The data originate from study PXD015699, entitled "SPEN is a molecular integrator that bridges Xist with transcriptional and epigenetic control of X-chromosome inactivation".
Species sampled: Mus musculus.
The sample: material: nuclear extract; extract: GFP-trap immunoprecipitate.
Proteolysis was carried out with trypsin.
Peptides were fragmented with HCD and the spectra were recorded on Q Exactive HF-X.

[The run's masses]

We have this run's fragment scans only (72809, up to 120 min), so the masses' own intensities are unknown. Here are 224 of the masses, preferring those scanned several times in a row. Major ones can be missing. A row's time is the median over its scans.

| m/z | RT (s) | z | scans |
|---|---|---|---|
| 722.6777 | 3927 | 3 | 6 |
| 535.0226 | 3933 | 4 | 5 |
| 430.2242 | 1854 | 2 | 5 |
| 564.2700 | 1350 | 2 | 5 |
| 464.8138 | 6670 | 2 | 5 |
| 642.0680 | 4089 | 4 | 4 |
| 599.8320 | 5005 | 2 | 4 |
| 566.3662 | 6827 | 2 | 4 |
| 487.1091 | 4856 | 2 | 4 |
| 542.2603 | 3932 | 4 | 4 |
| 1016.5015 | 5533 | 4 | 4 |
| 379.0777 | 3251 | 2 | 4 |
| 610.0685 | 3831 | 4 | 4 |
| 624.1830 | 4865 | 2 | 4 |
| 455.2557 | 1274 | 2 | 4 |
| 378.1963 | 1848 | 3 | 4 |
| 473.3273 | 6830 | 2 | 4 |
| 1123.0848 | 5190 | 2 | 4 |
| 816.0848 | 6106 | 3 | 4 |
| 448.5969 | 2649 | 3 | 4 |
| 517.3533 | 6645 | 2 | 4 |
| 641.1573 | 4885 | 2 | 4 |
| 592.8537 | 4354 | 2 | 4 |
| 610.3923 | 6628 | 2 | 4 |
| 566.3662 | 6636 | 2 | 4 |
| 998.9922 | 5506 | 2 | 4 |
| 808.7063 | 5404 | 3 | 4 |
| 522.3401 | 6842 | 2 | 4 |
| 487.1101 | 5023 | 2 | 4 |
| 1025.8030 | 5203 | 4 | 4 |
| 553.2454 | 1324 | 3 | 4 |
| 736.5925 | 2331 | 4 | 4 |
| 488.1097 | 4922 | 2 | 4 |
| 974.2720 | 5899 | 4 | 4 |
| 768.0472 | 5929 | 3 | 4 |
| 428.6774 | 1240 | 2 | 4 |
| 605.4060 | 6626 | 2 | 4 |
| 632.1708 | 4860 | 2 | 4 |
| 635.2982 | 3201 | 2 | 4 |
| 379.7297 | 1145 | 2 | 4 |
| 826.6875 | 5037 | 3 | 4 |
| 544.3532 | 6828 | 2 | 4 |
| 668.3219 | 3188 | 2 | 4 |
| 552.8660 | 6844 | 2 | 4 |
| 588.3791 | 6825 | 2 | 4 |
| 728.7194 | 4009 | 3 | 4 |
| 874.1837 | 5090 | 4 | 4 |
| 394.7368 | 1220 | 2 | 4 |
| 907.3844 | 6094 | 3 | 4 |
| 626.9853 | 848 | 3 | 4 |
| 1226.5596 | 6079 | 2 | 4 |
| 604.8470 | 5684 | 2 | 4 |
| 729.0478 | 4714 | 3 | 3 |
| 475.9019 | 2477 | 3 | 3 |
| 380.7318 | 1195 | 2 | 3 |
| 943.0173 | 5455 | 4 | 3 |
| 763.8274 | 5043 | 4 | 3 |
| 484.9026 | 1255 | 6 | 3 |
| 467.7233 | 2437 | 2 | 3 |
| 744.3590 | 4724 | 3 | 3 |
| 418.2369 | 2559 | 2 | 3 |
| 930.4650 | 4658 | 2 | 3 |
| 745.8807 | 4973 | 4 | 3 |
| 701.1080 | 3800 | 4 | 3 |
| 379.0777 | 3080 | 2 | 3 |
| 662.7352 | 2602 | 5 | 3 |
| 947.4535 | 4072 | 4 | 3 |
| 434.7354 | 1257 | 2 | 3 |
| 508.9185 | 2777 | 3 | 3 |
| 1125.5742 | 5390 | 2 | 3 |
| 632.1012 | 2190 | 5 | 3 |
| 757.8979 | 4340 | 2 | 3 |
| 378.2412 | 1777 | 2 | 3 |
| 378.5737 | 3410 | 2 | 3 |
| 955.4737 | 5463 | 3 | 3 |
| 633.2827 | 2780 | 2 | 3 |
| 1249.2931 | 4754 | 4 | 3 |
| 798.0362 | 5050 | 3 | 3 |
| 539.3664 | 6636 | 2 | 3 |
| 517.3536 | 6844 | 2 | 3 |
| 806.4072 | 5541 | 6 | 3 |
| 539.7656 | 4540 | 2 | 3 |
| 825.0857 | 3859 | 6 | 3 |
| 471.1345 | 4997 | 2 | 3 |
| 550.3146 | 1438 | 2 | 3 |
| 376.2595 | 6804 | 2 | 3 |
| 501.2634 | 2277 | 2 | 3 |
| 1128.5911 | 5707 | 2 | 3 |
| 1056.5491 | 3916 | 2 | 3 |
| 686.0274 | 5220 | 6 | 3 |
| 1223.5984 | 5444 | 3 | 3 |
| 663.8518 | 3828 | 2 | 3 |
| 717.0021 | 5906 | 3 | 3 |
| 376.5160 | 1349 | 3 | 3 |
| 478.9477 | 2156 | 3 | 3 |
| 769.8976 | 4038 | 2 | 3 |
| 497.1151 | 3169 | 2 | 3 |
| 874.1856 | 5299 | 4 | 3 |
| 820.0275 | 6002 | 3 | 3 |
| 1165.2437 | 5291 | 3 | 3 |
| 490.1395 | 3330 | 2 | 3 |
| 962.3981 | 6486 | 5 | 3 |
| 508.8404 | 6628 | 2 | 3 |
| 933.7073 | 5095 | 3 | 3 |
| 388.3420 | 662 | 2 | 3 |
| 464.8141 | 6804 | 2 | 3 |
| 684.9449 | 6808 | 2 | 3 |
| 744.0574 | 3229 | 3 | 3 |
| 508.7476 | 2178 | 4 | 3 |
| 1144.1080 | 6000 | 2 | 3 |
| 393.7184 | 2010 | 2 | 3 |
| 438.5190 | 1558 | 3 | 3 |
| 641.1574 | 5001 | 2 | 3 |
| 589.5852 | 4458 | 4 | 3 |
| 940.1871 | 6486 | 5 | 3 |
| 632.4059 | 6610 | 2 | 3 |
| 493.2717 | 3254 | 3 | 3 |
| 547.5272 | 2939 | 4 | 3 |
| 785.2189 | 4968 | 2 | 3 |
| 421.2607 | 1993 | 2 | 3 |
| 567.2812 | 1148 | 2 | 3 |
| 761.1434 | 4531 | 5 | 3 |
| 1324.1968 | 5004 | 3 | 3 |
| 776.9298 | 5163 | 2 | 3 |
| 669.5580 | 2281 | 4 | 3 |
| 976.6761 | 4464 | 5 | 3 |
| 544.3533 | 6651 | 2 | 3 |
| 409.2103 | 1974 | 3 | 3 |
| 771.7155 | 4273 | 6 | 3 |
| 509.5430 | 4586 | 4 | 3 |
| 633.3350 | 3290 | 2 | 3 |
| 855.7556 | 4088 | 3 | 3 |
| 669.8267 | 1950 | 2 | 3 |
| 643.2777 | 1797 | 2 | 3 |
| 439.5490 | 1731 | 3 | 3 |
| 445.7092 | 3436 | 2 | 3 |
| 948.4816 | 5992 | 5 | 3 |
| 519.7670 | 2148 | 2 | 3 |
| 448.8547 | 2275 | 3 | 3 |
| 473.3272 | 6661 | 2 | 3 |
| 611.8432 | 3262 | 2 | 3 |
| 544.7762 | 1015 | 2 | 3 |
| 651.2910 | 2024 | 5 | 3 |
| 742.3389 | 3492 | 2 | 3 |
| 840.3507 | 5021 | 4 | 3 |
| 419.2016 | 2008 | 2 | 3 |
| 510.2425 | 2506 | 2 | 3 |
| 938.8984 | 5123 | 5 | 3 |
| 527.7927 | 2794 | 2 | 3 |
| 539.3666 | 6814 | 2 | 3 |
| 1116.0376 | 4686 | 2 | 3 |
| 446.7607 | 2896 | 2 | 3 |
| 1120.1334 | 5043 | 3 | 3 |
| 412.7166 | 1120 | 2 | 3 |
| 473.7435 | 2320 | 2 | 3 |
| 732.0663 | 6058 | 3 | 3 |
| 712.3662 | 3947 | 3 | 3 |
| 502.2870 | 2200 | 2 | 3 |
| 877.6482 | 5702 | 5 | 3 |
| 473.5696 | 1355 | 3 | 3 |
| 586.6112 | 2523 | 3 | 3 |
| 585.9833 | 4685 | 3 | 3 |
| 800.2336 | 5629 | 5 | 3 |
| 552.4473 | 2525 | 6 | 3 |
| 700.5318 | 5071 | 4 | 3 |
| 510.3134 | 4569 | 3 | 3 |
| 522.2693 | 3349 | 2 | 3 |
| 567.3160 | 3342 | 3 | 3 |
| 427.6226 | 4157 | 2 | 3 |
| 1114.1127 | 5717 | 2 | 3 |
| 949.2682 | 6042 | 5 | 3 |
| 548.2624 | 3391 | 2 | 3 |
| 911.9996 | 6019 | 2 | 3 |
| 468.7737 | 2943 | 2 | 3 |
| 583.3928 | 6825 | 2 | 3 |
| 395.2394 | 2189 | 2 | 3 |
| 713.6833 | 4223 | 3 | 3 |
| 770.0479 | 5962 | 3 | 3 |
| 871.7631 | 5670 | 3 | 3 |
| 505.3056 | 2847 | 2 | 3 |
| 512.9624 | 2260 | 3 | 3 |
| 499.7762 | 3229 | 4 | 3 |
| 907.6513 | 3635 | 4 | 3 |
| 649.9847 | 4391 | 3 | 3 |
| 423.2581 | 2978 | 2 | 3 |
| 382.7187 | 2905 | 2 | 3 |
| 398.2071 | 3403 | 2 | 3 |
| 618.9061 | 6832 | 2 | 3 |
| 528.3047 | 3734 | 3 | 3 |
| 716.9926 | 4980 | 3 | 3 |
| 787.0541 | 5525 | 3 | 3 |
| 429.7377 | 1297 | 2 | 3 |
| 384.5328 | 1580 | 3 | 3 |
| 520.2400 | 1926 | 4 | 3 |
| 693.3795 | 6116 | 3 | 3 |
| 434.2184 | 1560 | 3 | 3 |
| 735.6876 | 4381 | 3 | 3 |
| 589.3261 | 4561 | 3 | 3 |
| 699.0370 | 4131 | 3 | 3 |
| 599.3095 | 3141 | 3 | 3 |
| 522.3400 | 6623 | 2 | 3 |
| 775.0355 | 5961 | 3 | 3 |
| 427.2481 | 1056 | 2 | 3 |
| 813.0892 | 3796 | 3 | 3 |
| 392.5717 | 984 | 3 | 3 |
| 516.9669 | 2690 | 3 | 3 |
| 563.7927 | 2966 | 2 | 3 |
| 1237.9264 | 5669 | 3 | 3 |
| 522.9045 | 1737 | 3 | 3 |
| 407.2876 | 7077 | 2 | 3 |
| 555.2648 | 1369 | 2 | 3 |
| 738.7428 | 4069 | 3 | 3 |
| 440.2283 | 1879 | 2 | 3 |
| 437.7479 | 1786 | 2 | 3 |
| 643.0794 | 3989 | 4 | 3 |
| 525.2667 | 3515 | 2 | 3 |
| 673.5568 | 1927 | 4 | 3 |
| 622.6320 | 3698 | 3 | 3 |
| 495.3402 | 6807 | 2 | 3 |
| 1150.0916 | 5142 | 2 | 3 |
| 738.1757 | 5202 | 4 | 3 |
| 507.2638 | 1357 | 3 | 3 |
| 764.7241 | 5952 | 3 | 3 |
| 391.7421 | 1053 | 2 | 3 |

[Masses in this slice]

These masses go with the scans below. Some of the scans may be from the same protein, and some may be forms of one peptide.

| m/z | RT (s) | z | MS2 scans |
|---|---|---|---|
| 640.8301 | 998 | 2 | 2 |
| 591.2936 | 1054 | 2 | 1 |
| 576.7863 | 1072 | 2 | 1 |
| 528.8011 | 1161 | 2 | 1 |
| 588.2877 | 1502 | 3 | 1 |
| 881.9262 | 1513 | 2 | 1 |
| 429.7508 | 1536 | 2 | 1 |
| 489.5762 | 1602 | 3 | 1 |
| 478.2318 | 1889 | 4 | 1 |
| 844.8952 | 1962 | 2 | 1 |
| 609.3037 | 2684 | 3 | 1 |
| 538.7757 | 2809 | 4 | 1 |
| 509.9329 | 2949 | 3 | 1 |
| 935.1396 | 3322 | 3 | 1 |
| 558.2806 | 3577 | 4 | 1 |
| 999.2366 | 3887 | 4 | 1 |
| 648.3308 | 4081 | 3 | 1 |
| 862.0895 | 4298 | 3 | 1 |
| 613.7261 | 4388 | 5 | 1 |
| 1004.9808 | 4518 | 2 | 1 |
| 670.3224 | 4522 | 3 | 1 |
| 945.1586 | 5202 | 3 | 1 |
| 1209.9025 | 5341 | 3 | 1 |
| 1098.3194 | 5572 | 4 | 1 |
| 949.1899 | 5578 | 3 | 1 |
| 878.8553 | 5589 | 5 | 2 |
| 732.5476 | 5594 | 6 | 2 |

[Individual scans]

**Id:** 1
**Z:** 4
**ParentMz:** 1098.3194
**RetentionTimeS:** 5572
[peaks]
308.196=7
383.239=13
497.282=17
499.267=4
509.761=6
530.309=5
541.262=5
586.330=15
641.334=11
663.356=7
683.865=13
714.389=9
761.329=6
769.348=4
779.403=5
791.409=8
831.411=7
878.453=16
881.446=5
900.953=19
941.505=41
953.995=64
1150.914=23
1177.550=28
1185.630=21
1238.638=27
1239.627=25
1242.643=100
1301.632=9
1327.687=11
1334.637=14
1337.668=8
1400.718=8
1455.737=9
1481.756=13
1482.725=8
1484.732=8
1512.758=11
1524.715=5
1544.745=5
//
Ion assignments:
  383.24 y3 +HVK
  530.31 y4 +F
  791.41 y6 +NF
  878.45 y7 +S
  1238.64 y10 +FNV
  683.87 y11 2+ +K
  1481.76 y12 +D
  954.00 y16 2+
  499.27 b4
  941.51 b8
  779.40 b13 2+
  900.95 b15 2+ +QD
  1242.64 b21 2+
  1512.76 b26 2+
  541.26 int PTNLD
Likeliest peptide: NLRDLLTDEPFSRQDIITLQDPTNLDKFNVSNFFHVK, probable

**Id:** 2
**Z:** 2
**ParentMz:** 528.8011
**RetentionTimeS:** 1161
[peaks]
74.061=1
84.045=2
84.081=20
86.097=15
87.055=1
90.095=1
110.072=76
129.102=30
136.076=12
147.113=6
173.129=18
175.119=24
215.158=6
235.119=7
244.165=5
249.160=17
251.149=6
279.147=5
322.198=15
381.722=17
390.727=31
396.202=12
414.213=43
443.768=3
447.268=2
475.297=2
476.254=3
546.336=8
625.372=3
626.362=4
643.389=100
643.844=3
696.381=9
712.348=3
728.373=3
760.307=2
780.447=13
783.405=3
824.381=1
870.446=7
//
Ion assignments:
  175.12 y1 +R
  475.30 y4 +ATK
  546.34 y5 +A
  643.39 y6 +P
  322.20 y6 2+
  780.45 y7 +H
  390.73 y7 2+
  447.27 y8 2+ +I
  414.21 b3 +YIH
  625.37 y6-H2O
  626.36 y6-NH3
  381.72 y7-H2O 2+
  396.20 b3-H2O
  249.16 a2
  235.12 int HP
  251.15 int IH
  74.06 T immonium
  84.08 K-NH3 immonium
  86.10 L/I immonium
  110.07 H immonium
  136.08 Y immonium
Likeliest peptide: YIHPAATKR, secure

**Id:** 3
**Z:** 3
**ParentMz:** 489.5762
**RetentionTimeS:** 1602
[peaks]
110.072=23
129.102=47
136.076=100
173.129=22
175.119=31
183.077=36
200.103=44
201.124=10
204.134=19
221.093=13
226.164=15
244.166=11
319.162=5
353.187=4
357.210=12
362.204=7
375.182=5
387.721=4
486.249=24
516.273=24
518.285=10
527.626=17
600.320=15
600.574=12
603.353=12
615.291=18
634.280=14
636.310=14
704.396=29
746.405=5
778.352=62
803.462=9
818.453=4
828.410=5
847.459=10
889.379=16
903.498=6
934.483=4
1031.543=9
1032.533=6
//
Ion assignments:
  204.13 y2 +GK
  319.16 y3 +D
  746.41 y7
  847.46 y8 +T
  934.48 y9 +S
  1031.54 y10 +P
  516.27 y10 2+
  221.09 b2 +YG
  129.10 y1-H2O
  889.38 b9-H2O
  136.08 Y immonium
Likeliest peptide: YGTNPSTGEKLDGK, secure

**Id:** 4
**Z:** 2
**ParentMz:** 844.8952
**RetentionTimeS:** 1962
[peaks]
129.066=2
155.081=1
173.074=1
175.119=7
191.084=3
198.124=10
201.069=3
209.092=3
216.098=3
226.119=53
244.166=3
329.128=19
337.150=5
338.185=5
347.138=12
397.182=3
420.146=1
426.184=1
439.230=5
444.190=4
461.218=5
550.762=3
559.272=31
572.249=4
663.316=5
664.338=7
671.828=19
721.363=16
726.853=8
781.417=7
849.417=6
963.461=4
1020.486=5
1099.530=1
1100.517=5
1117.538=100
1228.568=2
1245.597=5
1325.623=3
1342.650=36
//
Ion assignments:
  175.12 y1 +R
  338.19 y2 +Y
  439.23 y3 +T
  664.34 y5 +PQ
  721.36 y6 +G
  849.42 y7 +Q
  963.46 y8 +N
  1020.49 y9 +G
  1117.54 y10 +P
  559.27 y10 2+
  1245.60 y11 +Q
  1342.65 y12 +P
  671.83 y12 2+
  347.14 b3 +MSQ
  444.19 b4 +P
  572.25 b5 +Q
  1099.53 y10-H2O
  1100.52 y10-NH3
  550.76 y10-NH3 2+
  1228.57 y11-NH3
  1325.62 y12-NH3
  663.32 y12-NH3 2+
  726.85 y13-H2O 2+
  201.07 b2-H2O
  329.13 b3-H2O
  426.18 b4-H2O
  191.08 a2
  155.08 int PG
  198.12 int QP-CO
  216.10 int SQ
  226.12 int QP
  397.18 int QPGN
Likeliest peptide: MSQPQPGNQGPQTYR, secure

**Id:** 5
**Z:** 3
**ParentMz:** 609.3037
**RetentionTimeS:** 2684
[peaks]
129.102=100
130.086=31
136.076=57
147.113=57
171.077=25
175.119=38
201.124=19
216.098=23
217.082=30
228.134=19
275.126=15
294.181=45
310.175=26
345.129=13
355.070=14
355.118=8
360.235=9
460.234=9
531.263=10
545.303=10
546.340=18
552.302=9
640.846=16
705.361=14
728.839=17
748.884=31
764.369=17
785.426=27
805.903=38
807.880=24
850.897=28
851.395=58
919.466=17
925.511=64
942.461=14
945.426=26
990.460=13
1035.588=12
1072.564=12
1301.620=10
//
Ion assignments:
  147.11 y1 +K
  310.18 y2 +Y
  552.30 y4 +EL
  640.85 y10 2+
  705.36 y11 2+ +E
  748.88 y12 2+ +S
  805.90 y13 2+ +N
  216.10 b2 +NT
  129.10 y1-H2O
  130.09 y1-NH3
  136.08 Y immonium
Likeliest peptide: NTNSETRETLQELYK, secure

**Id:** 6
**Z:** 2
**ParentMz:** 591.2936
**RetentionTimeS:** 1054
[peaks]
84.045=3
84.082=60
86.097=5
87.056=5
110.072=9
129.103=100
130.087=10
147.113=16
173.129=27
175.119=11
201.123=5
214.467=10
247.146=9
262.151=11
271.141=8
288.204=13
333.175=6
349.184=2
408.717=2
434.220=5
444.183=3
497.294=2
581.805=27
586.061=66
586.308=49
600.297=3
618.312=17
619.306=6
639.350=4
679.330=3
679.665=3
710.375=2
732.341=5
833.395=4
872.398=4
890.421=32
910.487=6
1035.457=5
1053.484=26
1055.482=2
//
Ion assignments:
  147.11 y1 +K
  333.18 y3 +GE
  434.22 y4 +T
  618.31 y6 +PS
  732.34 y7 +N
  833.40 y8 +T
  890.42 y9 +G
  1053.48 y10 +Y
  349.18 b3 +KYG
  1035.46 b10
  129.10 y1-H2O
  130.09 y1-NH3
  600.30 y6-H2O
  872.40 y9-H2O
  84.05 E-H2O immonium
  84.08 K-NH3 immonium
  87.06 N immonium
Likeliest peptide: KYGTNPSTGEK, secure

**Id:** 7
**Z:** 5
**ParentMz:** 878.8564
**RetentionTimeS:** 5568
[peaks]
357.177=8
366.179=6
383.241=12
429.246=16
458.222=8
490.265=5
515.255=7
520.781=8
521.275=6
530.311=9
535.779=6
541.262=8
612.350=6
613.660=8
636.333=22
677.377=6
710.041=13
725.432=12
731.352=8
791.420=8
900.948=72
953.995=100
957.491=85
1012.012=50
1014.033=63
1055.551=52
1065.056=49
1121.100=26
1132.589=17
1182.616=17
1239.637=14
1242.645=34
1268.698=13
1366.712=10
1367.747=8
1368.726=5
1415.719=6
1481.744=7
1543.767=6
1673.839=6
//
Same neutral mass as scan 1, in a different charge state and at about the same time. Recurring here: that scan's b15 2+, b21 2+, y3, y4, y6, y12 and y16 2+.
Ion assignments:
  383.24 y3 +HVK
  530.31 y4 +F
  677.38 y5 +F
  791.42 y6 +N
  1481.74 y12
  954.00 y16 2+
  636.33 y16 3+
  1182.62 y20 2+
  612.35 b5
  725.43 b6 +L
  535.78 b9 2+ +TDE
  900.95 b15 2+
  957.49 b16 2+ +I
  1014.03 b17 2+ +I
  710.04 b18 3+ +T
  1121.10 b19 2+ +L
  1242.65 b21 2+ +QD
  1055.55 b18-H2O 2+
  357.18 int QDI
  458.22 int TLQD
  541.26 int PTNLD
  731.35 int PFSRQD
Likeliest peptide: NLRDLLTDEPFSRQDIITLQDPTNLDKFNVSNFFHVK, probable

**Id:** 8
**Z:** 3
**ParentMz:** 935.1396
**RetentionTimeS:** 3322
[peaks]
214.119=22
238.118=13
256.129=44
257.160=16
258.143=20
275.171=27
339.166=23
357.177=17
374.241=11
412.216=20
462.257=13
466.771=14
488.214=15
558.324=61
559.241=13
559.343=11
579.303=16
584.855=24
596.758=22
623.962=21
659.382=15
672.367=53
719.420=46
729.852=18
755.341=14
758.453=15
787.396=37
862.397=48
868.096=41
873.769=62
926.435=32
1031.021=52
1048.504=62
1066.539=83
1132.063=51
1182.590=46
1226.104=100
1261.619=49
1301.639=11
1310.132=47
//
Ion assignments:
  275.17 y2 +QK
  374.24 y3 +V
  558.32 y5 +PS
  672.37 y6 +N
  787.40 y7 +D
  1048.50 y9 +NF
  1031.02 y19 2+
  1132.06 y21 2+ +MA
  1182.59 y22 2+ +T
  1226.10 y23 2+ +S
  1261.62 y24 2+ +A
  1310.13 y25 2+ +P
  873.77 y25 3+
  1066.54 b21 2+
  257.16 y2-H2O
  258.14 y2-NH3
  1301.64 y12-H2O
  238.12 int PAS-H2O
  256.13 int PAS
  357.18 int PAST
  412.22 int PSVQ
  488.21 int PASTM
Likeliest peptide: LAPASTMASQRPVSSTGINFDNPSVQK, probable

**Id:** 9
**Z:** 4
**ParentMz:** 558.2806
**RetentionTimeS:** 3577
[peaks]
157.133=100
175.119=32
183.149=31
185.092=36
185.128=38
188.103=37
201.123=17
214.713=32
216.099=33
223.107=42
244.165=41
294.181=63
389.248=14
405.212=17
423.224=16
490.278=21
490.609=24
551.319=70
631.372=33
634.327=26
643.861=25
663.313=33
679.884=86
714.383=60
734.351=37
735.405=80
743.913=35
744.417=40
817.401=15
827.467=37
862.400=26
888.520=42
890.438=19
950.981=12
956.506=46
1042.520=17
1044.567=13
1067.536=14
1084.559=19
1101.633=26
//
Against scan 5, the neutral mass is about 404.20 Da heavier. The peaks in common include that scan's b2. Shifted by that mass, divided by the ion's charge: that scan's y1 to 551.32 (y4 here), y2 to 714.38 (y5 here), y4 to 956.51 (y7 here), y12 2+ to 950.98 (y15 2+ here).
Ion assignments:
  294.18 y2 +FK
  423.22 y3 +E
  551.32 y4 +K
  714.38 y5 +Y
  827.47 y6 +L
  956.51 y7 +E
  1084.56 y8 +Q
  950.98 y15 2+
  634.33 y15 3+
  216.10 b2 +NT
  405.21 y3-H2O
  1067.54 y8-NH3
  188.10 a2
Likeliest peptide: NTNSETRETLQELYKEFK, secure

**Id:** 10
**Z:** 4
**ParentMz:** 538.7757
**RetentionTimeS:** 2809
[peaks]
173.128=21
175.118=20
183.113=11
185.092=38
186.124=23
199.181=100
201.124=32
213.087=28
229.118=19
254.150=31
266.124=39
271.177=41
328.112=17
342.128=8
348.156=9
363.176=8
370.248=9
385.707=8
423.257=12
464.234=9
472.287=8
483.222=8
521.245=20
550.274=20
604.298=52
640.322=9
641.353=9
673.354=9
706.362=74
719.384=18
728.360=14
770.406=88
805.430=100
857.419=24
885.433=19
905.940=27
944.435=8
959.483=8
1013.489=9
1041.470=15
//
Ion assignments:
  423.26 y3 +YLK
  673.35 y5 +SY
  770.41 y6 +P
  385.71 y6 2+
  885.43 y7 +D
  1013.49 y8 +Q
  857.42 y14 2+
  905.94 y15 2+ +P
  604.30 y15 3+
  199.18 a2
  328.11 int DPD
  342.13 int PDE
  348.16 int PSY
Likeliest peptide: IIDPDEEKAKQDPSYYLK, probable

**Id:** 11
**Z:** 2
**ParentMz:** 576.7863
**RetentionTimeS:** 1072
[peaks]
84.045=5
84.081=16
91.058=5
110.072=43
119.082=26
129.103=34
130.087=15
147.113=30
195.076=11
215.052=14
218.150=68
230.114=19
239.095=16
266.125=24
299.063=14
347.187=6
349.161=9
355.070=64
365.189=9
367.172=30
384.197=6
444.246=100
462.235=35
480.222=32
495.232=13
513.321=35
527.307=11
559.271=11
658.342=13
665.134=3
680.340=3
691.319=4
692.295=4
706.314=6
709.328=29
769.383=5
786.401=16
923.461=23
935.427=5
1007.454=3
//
Ion assignments:
  147.11 y1 +K
  218.15 y2 +A
  444.25 y4 +PE
  559.27 y5 +D
  658.34 y6 +V
  786.40 y7 +Q
  923.46 y8 +H
  462.24 y8 2+
  230.11 b2 +TQ
  367.17 b3 +H
  495.23 b4 +Q
  709.33 b6 +VD
  935.43 b8 +PE
  129.10 y1-H2O
  130.09 y1-NH3
  349.16 b3-H2O
  691.32 b6-H2O
  692.30 b6-NH3
  266.13 int QH
  480.22 int HQVD
  84.05 E-H2O immonium
  84.08 K-NH3 immonium
  110.07 H immonium
Likeliest peptide: TQHQVDPEAK, secure

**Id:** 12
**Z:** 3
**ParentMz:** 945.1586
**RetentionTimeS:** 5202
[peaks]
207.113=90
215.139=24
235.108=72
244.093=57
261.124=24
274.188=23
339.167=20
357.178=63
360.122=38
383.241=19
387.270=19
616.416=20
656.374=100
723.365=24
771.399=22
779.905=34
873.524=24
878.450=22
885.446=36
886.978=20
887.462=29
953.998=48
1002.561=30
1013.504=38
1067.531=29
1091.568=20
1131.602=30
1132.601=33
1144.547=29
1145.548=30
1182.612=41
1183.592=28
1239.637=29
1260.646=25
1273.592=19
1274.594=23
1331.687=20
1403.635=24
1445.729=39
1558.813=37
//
Compared with scan 7, this peptide measures about 1556.79 Da lighter. Recurring here: that scan's y3, y16 2+ and y20 2+.
Ion assignments:
  383.24 y3 +HVK
  878.45 y7
  1091.57 y9 +NV
  954.00 y16 2+
  1182.61 y20 2+
  244.09 b2 +QD
  357.18 b3 +I
  1239.64 b11
  339.17 b3-H2O
  1013.50 b18-NH3 2+
Likeliest peptide: QDIITLQDPTNLDKFNVSNFFHVK, probable

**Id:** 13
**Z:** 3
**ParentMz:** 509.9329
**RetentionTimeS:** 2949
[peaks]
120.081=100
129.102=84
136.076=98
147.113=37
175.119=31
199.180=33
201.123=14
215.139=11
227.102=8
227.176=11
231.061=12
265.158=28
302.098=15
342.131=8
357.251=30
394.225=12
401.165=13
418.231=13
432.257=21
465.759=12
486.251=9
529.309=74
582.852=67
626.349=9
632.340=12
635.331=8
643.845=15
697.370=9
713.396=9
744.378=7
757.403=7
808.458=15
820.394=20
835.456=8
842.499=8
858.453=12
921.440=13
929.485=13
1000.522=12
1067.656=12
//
Ion assignments:
  147.11 y1 +K
  757.40 y6
  858.45 y7 +T
  929.49 y8 +A
  1000.52 y9 +A
  302.10 b3 +GDE
  129.10 y1-H2O
Likeliest peptide: GDEILAATMRPPEK, probable

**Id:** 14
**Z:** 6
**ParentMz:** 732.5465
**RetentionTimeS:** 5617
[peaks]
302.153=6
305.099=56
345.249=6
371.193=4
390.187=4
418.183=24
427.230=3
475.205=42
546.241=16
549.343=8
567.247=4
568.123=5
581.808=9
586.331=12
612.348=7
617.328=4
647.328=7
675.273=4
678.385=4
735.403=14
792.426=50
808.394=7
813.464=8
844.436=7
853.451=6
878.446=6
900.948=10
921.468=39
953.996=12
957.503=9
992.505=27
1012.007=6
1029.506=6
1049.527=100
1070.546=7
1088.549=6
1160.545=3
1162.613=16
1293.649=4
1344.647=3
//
The same neutral mass as scan 7, in a different charge state. Recurring here: scan 7's b5, b15 2+, b16 2+ and y16 2+.
Ion assignments:
  878.45 y7
  954.00 y16 2+
  612.35 b5
  1070.55 b9
  900.95 b15 2+
  957.50 b16 2+ +I
Likeliest peptide: NLRDLLTDEPFSRQDIITLQDPTNLDKFNVSNFFHVK, uncertain

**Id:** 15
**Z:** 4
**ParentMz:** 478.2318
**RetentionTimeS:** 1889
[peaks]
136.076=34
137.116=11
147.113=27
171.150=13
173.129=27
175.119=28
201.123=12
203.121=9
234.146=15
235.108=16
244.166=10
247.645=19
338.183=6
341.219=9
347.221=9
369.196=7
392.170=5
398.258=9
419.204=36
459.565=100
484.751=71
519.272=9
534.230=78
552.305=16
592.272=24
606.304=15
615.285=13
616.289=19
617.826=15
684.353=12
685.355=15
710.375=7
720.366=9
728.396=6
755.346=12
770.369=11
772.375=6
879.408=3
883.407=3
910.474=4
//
Ion assignments:
  175.12 y1 +R
  338.18 y2 +Y
  247.65 y3 2+ +R
  772.38 y5 +YD
  484.75 y7 2+ +PV
  459.57 y10 3+ +HRD
  419.20 b3 +DFR
  534.23 b4 +D
  755.35 y5-NH3
  235.11 a2
  136.08 Y immonium
Likeliest peptide: DFRDHRDPVYDRYR, secure

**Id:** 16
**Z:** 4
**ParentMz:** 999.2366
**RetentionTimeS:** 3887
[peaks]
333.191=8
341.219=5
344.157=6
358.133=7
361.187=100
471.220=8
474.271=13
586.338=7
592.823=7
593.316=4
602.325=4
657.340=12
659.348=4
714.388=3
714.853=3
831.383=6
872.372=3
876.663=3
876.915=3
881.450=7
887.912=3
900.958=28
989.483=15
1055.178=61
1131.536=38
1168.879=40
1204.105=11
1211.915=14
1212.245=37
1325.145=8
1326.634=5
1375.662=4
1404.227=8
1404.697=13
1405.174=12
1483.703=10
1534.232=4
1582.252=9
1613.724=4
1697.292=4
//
Ion assignments:
  333.19 y3 +TGR
  881.45 y8
  592.82 y10 2+ +FR
  657.34 y11 2+ +E
  714.85 y12 2+ +D
  900.96 y15 2+ +PFK
  1325.15 y23 2+
  1375.66 y24 2+ +T
  1582.25 y29 2+
  1055.18 y29 3+
  1131.54 y32 3+ +GGD
  1211.92 y34 3+ +IQ
  361.19 b3 +NFV
  474.27 b4 +I
  602.33 b5 +Q
  659.35 b6 +G
  344.16 b3-NH3
  341.22 int VIQ
  358.13 int QGGD
  1212.25 y34 3+ isotope
Likeliest peptide: NFVIQGGDPTGTGTGGESFWGKPFKDEFRPNLSHTGR, probable

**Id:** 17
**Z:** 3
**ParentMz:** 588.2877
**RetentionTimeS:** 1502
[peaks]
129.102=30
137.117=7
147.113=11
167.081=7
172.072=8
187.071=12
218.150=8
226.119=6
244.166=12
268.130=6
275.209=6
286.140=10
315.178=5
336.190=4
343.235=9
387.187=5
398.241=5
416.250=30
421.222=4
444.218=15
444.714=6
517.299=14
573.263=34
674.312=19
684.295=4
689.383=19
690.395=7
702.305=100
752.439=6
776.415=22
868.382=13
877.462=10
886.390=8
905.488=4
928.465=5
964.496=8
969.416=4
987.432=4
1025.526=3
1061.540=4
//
Ion assignments:
  147.11 y1 +K
  218.15 y2 +A
  416.25 y4 +PT
  517.30 y5 +T
  689.38 y7 +TA
  776.42 y8 +S
  877.46 y9 +T
  964.50 y10 +S
  1061.54 y11 +P
  315.18 b3 +RSA
  444.22 b4 +E
  573.26 b5 +E
  702.31 b6 +E
  886.39 b8 +PS
  987.43 b9 +T
  129.10 y1-H2O
  398.24 y4-H2O
  336.19 y7-H2O 2+
  684.30 b6-H2O
  868.38 b8-H2O
  674.31 a6
  268.13 int PST-H2O
  286.14 int PST
Likeliest peptide: RSAEEEPSTSTATPTAK, secure

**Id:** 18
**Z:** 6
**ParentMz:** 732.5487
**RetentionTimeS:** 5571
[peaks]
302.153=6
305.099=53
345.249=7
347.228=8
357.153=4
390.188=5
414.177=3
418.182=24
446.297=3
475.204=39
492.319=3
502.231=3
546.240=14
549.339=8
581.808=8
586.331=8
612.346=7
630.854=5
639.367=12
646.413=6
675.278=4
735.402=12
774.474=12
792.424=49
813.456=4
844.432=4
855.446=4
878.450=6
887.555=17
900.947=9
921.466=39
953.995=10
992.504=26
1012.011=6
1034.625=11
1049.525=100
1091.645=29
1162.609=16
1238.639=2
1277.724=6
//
The same neutral mass as scan 1, in a different charge state and at about the same time. Shared peaks include that scan's b15 2+, y7, y10 and y16 2+.
Ion assignments:
  878.45 y7
  1238.64 y10 +FNV
  954.00 y16 2+
  612.35 b5
  900.95 b15 2+
Likeliest peptide: NLRDLLTDEPFSRQDIITLQDPTNLDKFNVSNFFHVK, uncertain
Another precursor seems to contribute: TSWGFLQSLVSIK (2+, m/z 733.41): y3 347.23, y4 446.30, y6 646.41, y7 774.47, y8 887.56, y9 1034.63, y10 1091.65, y11 1277.72

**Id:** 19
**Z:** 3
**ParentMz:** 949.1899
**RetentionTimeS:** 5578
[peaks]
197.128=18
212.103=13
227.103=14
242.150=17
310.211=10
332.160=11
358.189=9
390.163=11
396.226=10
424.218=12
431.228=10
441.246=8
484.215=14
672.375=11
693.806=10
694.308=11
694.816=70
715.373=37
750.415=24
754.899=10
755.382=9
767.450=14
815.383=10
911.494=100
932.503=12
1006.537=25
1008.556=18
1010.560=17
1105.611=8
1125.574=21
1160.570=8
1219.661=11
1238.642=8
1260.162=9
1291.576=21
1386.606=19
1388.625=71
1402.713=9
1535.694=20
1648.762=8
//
Ion assignments:
  715.37 y6
  358.19 y6 2+
  911.49 y8 +PV
  1010.56 y9 +V
  1008.56 y18 2+
  197.13 b2-H2O
  310.21 b3-H2O
  1105.61 b20-H2O 2+
  1219.66 b22-H2O 2+
  390.16 int PEY
Likeliest peptide: LTLPEYLPPHAVIYIDVPVPEVQSR, uncertain

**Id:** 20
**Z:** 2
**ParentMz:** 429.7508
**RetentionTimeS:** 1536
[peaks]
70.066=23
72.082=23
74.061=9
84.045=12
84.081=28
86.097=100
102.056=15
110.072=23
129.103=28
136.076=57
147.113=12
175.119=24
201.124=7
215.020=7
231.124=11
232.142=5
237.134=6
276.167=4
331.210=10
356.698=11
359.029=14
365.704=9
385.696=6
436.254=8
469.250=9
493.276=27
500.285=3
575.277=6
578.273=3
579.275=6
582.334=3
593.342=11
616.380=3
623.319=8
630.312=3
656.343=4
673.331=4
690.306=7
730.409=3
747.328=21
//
Ion assignments:
  175.12 y1 +R
  232.14 y2 +G
  593.34 y5 +TIF
  730.41 y6 +H
  365.70 y6 2+
  356.70 y6-H2O 2+
  74.06 T immonium
  84.08 K-NH3 immonium
  86.10 L/I immonium
  110.07 H immonium
Likeliest peptide: KHTIFGR, probable

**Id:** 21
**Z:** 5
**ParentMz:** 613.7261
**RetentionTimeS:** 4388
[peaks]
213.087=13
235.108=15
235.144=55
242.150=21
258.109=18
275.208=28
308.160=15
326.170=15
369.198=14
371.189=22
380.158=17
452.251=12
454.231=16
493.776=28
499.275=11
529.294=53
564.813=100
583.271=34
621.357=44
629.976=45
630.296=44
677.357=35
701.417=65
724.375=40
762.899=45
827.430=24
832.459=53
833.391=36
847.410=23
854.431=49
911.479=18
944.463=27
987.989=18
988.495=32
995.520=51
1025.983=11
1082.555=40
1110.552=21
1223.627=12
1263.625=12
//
Ion assignments:
  275.21 y2 +KK
  493.78 y8 2+
  529.29 y9 2+ +A
  564.81 y10 2+ +A
  621.36 y11 2+ +L
  242.15 y4-H2O 2+
  213.09 b2-H2O
  326.17 b3-H2O
  454.23 b4-H2O
  583.27 b5-H2O
  988.50 b8-NH3
  1263.63 b10-H2O
  995.52 b17-H2O 2+
  371.19 int LQE
  452.25 int PPEK
Likeliest peptide: ETLQELYKEFKGDEILAATMRPPEKK, uncertain

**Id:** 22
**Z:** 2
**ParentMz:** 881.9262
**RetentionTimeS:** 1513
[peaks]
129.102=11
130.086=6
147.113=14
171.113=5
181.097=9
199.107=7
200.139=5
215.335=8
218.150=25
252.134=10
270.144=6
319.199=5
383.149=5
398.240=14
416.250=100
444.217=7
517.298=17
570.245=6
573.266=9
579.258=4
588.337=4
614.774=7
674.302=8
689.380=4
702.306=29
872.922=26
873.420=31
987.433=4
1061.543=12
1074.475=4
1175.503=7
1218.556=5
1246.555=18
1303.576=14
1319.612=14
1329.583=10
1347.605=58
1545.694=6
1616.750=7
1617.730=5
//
The same neutral mass as scan 17, in a different charge state and at about the same time. Shared peaks include that scan's b6, b9, y1, y2, y4, y5, y7 and y11.
Ion assignments:
  147.11 y1 +K
  218.15 y2 +A
  319.20 y3 +T
  416.25 y4 +P
  517.30 y5 +T
  588.34 y6 +A
  689.38 y7 +T
  1061.54 y11
  1319.61 y13 +EE
  444.22 b4
  573.27 b5 +E
  702.31 b6 +E
  987.43 b9 +PST
  1074.48 b10 +S
  1175.50 b11 +T
  1246.56 b12 +A
  1347.61 b13 +T
  674.30 b13 2+
  1545.69 b15 +PT
  1616.75 b16 +A
  129.10 y1-H2O
  130.09 y1-NH3
  200.14 y2-H2O
  398.24 y4-H2O
  579.26 b11-H2O 2+
  614.77 b12-H2O 2+
  1329.58 b13-H2O
  1218.56 a12
  872.92 prec-H2O 2+
  873.42 prec-NH3 2+
  171.11 int TP-CO
  181.10 int TP-H2O
  199.11 int TP
  252.13 int ATP-H2O
  270.14 int ATP
Likeliest peptide: RSAEEEPSTSTATPTAK, secure

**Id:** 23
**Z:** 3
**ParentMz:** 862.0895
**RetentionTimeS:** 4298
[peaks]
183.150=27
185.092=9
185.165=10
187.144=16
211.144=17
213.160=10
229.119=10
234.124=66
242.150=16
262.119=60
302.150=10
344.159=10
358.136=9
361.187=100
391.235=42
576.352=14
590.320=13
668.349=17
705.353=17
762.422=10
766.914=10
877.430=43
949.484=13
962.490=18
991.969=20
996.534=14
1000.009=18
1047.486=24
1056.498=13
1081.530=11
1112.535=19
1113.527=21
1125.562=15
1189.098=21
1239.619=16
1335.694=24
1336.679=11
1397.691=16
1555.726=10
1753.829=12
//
Ion assignments:
  391.24 y3 +PFK
  576.35 y5 +GK
  762.42 y6 +W
  996.53 y8 +SF
  1125.56 y9 +E
  1239.62 y11 +GG
  1397.69 y13 +GT
  877.43 y17 2+
  991.97 y20 2+ +GGD
  1112.54 y22 2+ +IQ
  262.12 b2 +NF
  361.19 b3 +V
  1047.49 y21-NH3 2+
  344.16 b3-NH3
  234.12 a2
  185.17 int VI-CO
  213.16 int VI
  242.15 int IQ
  358.14 int QGGD
Likeliest peptide: NFVIQGGDPTGTGTGGESFWGKPFK, secure

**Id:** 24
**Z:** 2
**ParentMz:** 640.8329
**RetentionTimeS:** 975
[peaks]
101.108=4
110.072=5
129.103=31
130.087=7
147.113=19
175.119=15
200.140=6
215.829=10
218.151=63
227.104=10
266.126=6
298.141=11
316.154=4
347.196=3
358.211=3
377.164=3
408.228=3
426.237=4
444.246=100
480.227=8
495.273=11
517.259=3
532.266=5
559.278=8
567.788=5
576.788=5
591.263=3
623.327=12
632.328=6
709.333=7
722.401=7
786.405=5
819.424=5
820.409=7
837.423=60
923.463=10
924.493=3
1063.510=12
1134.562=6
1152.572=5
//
Compared with scan 11, the neutral mass is about 128.09 Da heavier. The peaks in common include scan 11's y1, y2, y4, y5, y7 and y8. Shifted by that mass: that scan's b2 to 358.21 (b3 here), b3 to 495.27 (b4 here), b4 to 623.33 (b5 here), b6 to 837.42 (b7 here), b8 to 1063.51 (b9 here).
Ion assignments:
  147.11 y1 +K
  218.15 y2 +A
  347.20 y3 +E
  444.25 y4 +P
  559.28 y5 +D
  786.41 y7 +QV
  923.46 y8 +H
  1152.57 y10 +TQ
  576.79 y10 2+
  358.21 b3 +KTQ
  495.27 b4 +H
  623.33 b5 +Q
  722.40 b6 +V
  837.42 b7 +D
  1063.51 b9 +PE
  532.27 b9 2+
  1134.56 b10 +A
  567.79 b10 2+
  129.10 y1-H2O
  130.09 y1-NH3
  200.14 y2-H2O
  426.24 y4-H2O
  517.26 y9-H2O 2+
  819.42 b7-H2O
  820.41 b7-NH3
  101.11 a1
  632.33 prec-NH3 2+
  227.10 int PE
  266.13 int QH
  298.14 int PEA
  480.23 int HQVD
  110.07 H immonium
Likeliest peptide: KTQHQVDPEAK, secure

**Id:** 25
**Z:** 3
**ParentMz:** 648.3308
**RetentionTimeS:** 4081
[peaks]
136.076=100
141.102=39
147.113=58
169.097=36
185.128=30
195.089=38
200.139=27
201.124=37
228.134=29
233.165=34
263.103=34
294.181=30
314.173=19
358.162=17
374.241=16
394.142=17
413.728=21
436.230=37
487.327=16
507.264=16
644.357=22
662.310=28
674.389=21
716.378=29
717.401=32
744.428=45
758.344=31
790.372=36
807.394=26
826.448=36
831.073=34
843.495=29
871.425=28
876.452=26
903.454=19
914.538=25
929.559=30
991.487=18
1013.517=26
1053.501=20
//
Ion assignments:
  147.11 y1 +K
  374.24 y3 +NI
  487.33 y4 +L
  744.43 y6 +EQ
  843.50 y7 +V
  914.54 y8 +A
  136.08 Y immonium
Likeliest peptide: TTGNVYTYEAVEQLNIK, probable

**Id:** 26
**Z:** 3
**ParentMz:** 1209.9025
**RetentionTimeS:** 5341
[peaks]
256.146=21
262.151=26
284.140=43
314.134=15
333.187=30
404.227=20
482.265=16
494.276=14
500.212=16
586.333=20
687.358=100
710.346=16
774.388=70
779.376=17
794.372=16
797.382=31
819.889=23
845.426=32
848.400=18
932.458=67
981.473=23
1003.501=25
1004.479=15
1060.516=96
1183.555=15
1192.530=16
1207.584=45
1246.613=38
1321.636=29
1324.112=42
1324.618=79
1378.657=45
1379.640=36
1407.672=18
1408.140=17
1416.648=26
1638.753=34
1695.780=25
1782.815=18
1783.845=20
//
Ion assignments:
  262.15 y2 +SR
  333.19 y3 +A
  404.23 y4 +A
  687.36 y6 +PW
  774.39 y7 +S
  845.43 y8 +A
  932.46 y9 +S
  1003.50 y10 +A
  1060.52 y11 +G
  1207.58 y12 +F
  1321.64 y13 +N
  1378.66 y14 +G
  1638.75 y16 +PY
  819.89 y16 2+
  1695.78 y17 +G
  848.40 y17 2+
  1782.82 y18 +S
  1324.11 y28 2+
  314.13 b3 +SEP
  500.21 b4 +W
  710.35 b6 +PL
  797.38 b7 +S
  981.47 b9 +PS
  1246.61 b12 +PPA
  779.38 b7-H2O
  256.15 int PW-CO
  284.14 int PW
  494.28 int PWPL
  1324.62 y28 2+ isotope
Likeliest peptide: SEPWPLSPSPPAPSAASDASGPYGNFGASASPWAASR, secure

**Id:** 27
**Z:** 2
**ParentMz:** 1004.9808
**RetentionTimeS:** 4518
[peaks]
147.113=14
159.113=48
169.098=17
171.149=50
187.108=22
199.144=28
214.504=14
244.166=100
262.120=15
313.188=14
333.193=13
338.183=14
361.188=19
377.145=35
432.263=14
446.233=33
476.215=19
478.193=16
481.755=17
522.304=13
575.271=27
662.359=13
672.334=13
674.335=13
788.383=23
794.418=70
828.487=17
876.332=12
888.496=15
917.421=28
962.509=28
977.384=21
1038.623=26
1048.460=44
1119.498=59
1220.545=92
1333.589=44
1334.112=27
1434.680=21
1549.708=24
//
Ion assignments:
  147.11 y1 +K
  244.17 y2 +P
  674.34 y6
  788.38 y7 +N
  917.42 y8 +E
  1048.46 y9 +M
  1119.50 y10 +A
  1220.55 y11 +T
  1549.71 y14 +DTL
  199.14 b2 +VV
  313.19 b4 +GG
  1434.68 b14
  171.15 a2
  262.12 int GGF
  361.19 int VGGF
  377.15 int GGFD
Likeliest peptide: VVGGFDTLTAMENVESDPK, secure

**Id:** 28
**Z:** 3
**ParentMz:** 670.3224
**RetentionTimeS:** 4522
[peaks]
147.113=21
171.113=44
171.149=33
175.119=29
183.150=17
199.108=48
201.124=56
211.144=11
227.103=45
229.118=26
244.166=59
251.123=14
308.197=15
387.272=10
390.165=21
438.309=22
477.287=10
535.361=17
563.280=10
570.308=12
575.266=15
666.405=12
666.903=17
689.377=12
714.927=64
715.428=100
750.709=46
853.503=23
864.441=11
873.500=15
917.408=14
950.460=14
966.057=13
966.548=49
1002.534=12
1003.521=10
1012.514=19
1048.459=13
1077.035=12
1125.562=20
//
The same neutral mass as scan 27, in a different charge state and at about the same time. The peaks in common include that scan's y1, y2, y8 and y9.
Ion assignments:
  147.11 y1 +K
  244.17 y2 +P
  575.27 y5 +ESD
  917.41 y8 +ENV
  1048.46 y9 +M
  171.15 a2
Likeliest peptide: VVGGFDTLTAMENVESDPK, probable

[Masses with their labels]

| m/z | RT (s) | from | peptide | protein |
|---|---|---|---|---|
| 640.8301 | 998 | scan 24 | KTQHQVDPEAK | Ppil2 |
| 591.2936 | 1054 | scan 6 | KYGTNPSTGEK | Ppil2 |
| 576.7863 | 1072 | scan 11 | TQHQVDPEAK | Ppil2 |
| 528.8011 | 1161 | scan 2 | YIHPAATKR | Ppil2 |
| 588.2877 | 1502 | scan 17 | RSAEEEPSTSTATPTAK | Ppil2 |
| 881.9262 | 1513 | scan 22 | RSAEEEPSTSTATPTAK | Ppil2 |
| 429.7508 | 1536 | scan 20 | KHTIFGR | Ppil2 (or a close relative) |
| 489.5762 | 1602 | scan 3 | YGTNPSTGEKLDGK | Ppil2 |
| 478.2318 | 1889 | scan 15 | DFRDHRDPVYDRYR | Ncoa5 |
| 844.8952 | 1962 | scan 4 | MSQPQPGNQGPQTYR | Ppil2 |
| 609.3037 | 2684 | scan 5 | NTNSETRETLQELYK | Ppil2 |
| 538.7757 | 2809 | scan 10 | IIDPDEEKAKQDPSYYLK | Ppil2 |
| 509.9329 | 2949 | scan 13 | GDEILAATMRPPEK | Ppil2 |
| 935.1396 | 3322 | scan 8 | LAPASTMASQRPVSSTGINFDNPSVQK | Ncoa5 |
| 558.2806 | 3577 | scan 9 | NTNSETRETLQELYKEFK | Ppil2 |
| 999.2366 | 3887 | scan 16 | NFVIQGGDPTGTGTGGESFWGKPFKDEFRPNLSHTGR | Ppil2 |
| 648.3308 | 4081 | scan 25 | TTGNVYTYEAVEQLNIK | Ppil2 |
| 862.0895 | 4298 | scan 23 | NFVIQGGDPTGTGTGGESFWGKPFK | Ppil2 |
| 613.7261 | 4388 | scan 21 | ETLQELYKEFKGDEILAATMRPPEKK (uncertain) | Ppil2, if the peptide is right |
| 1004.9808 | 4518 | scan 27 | VVGGFDTLTAMENVESDPK | Ppil2 |
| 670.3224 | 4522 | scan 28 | VVGGFDTLTAMENVESDPK | Ppil2 |
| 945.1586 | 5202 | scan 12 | QDIITLQDPTNLDKFNVSNFFHVK | Ppil2 |
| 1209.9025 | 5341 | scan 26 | SEPWPLSPSPPAPSAASDASGPYGNFGASASPWAASR | Lemd2 |
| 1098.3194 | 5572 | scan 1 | NLRDLLTDEPFSRQDIITLQDPTNLDKFNVSNFFHVK | Ppil2 |
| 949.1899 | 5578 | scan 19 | LTLPEYLPPHAVIYIDVPVPEVQSR (uncertain) | Ndufa10, if the peptide is right |
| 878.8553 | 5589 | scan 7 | NLRDLLTDEPFSRQDIITLQDPTNLDKFNVSNFFHVK | Ppil2 |
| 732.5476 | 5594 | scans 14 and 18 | NLRDLLTDEPFSRQDIITLQDPTNLDKFNVSNFFHVK (uncertain) | Ppil2, if the peptide is right |

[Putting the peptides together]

- Scans 1, 2, 3, 4, 5, 6, 7, 9, 10, 11, 12, 13, 16, 17, 20, 22, 23, 24, 25, 27 and 28: 18 peptides of RING-type E3 ubiquitin-protein ligase PPIL2 (Ppil2, Q9D787). These scans cover residues 72-86, 121-137, 140-176, 181-230, 327-363, 393-418, 451-461, 464-478 and 484-508 of its 521 residues. 1 of the peptides could also come from a close relative. Scans 14, 18 and 21 may belong here too.
- Scans 8 and 15: 2 peptides of Nuclear receptor coactivator 5 (Ncoa5, Q91W39). These scans cover residues 98-111 and 516-542 of its 579 residues.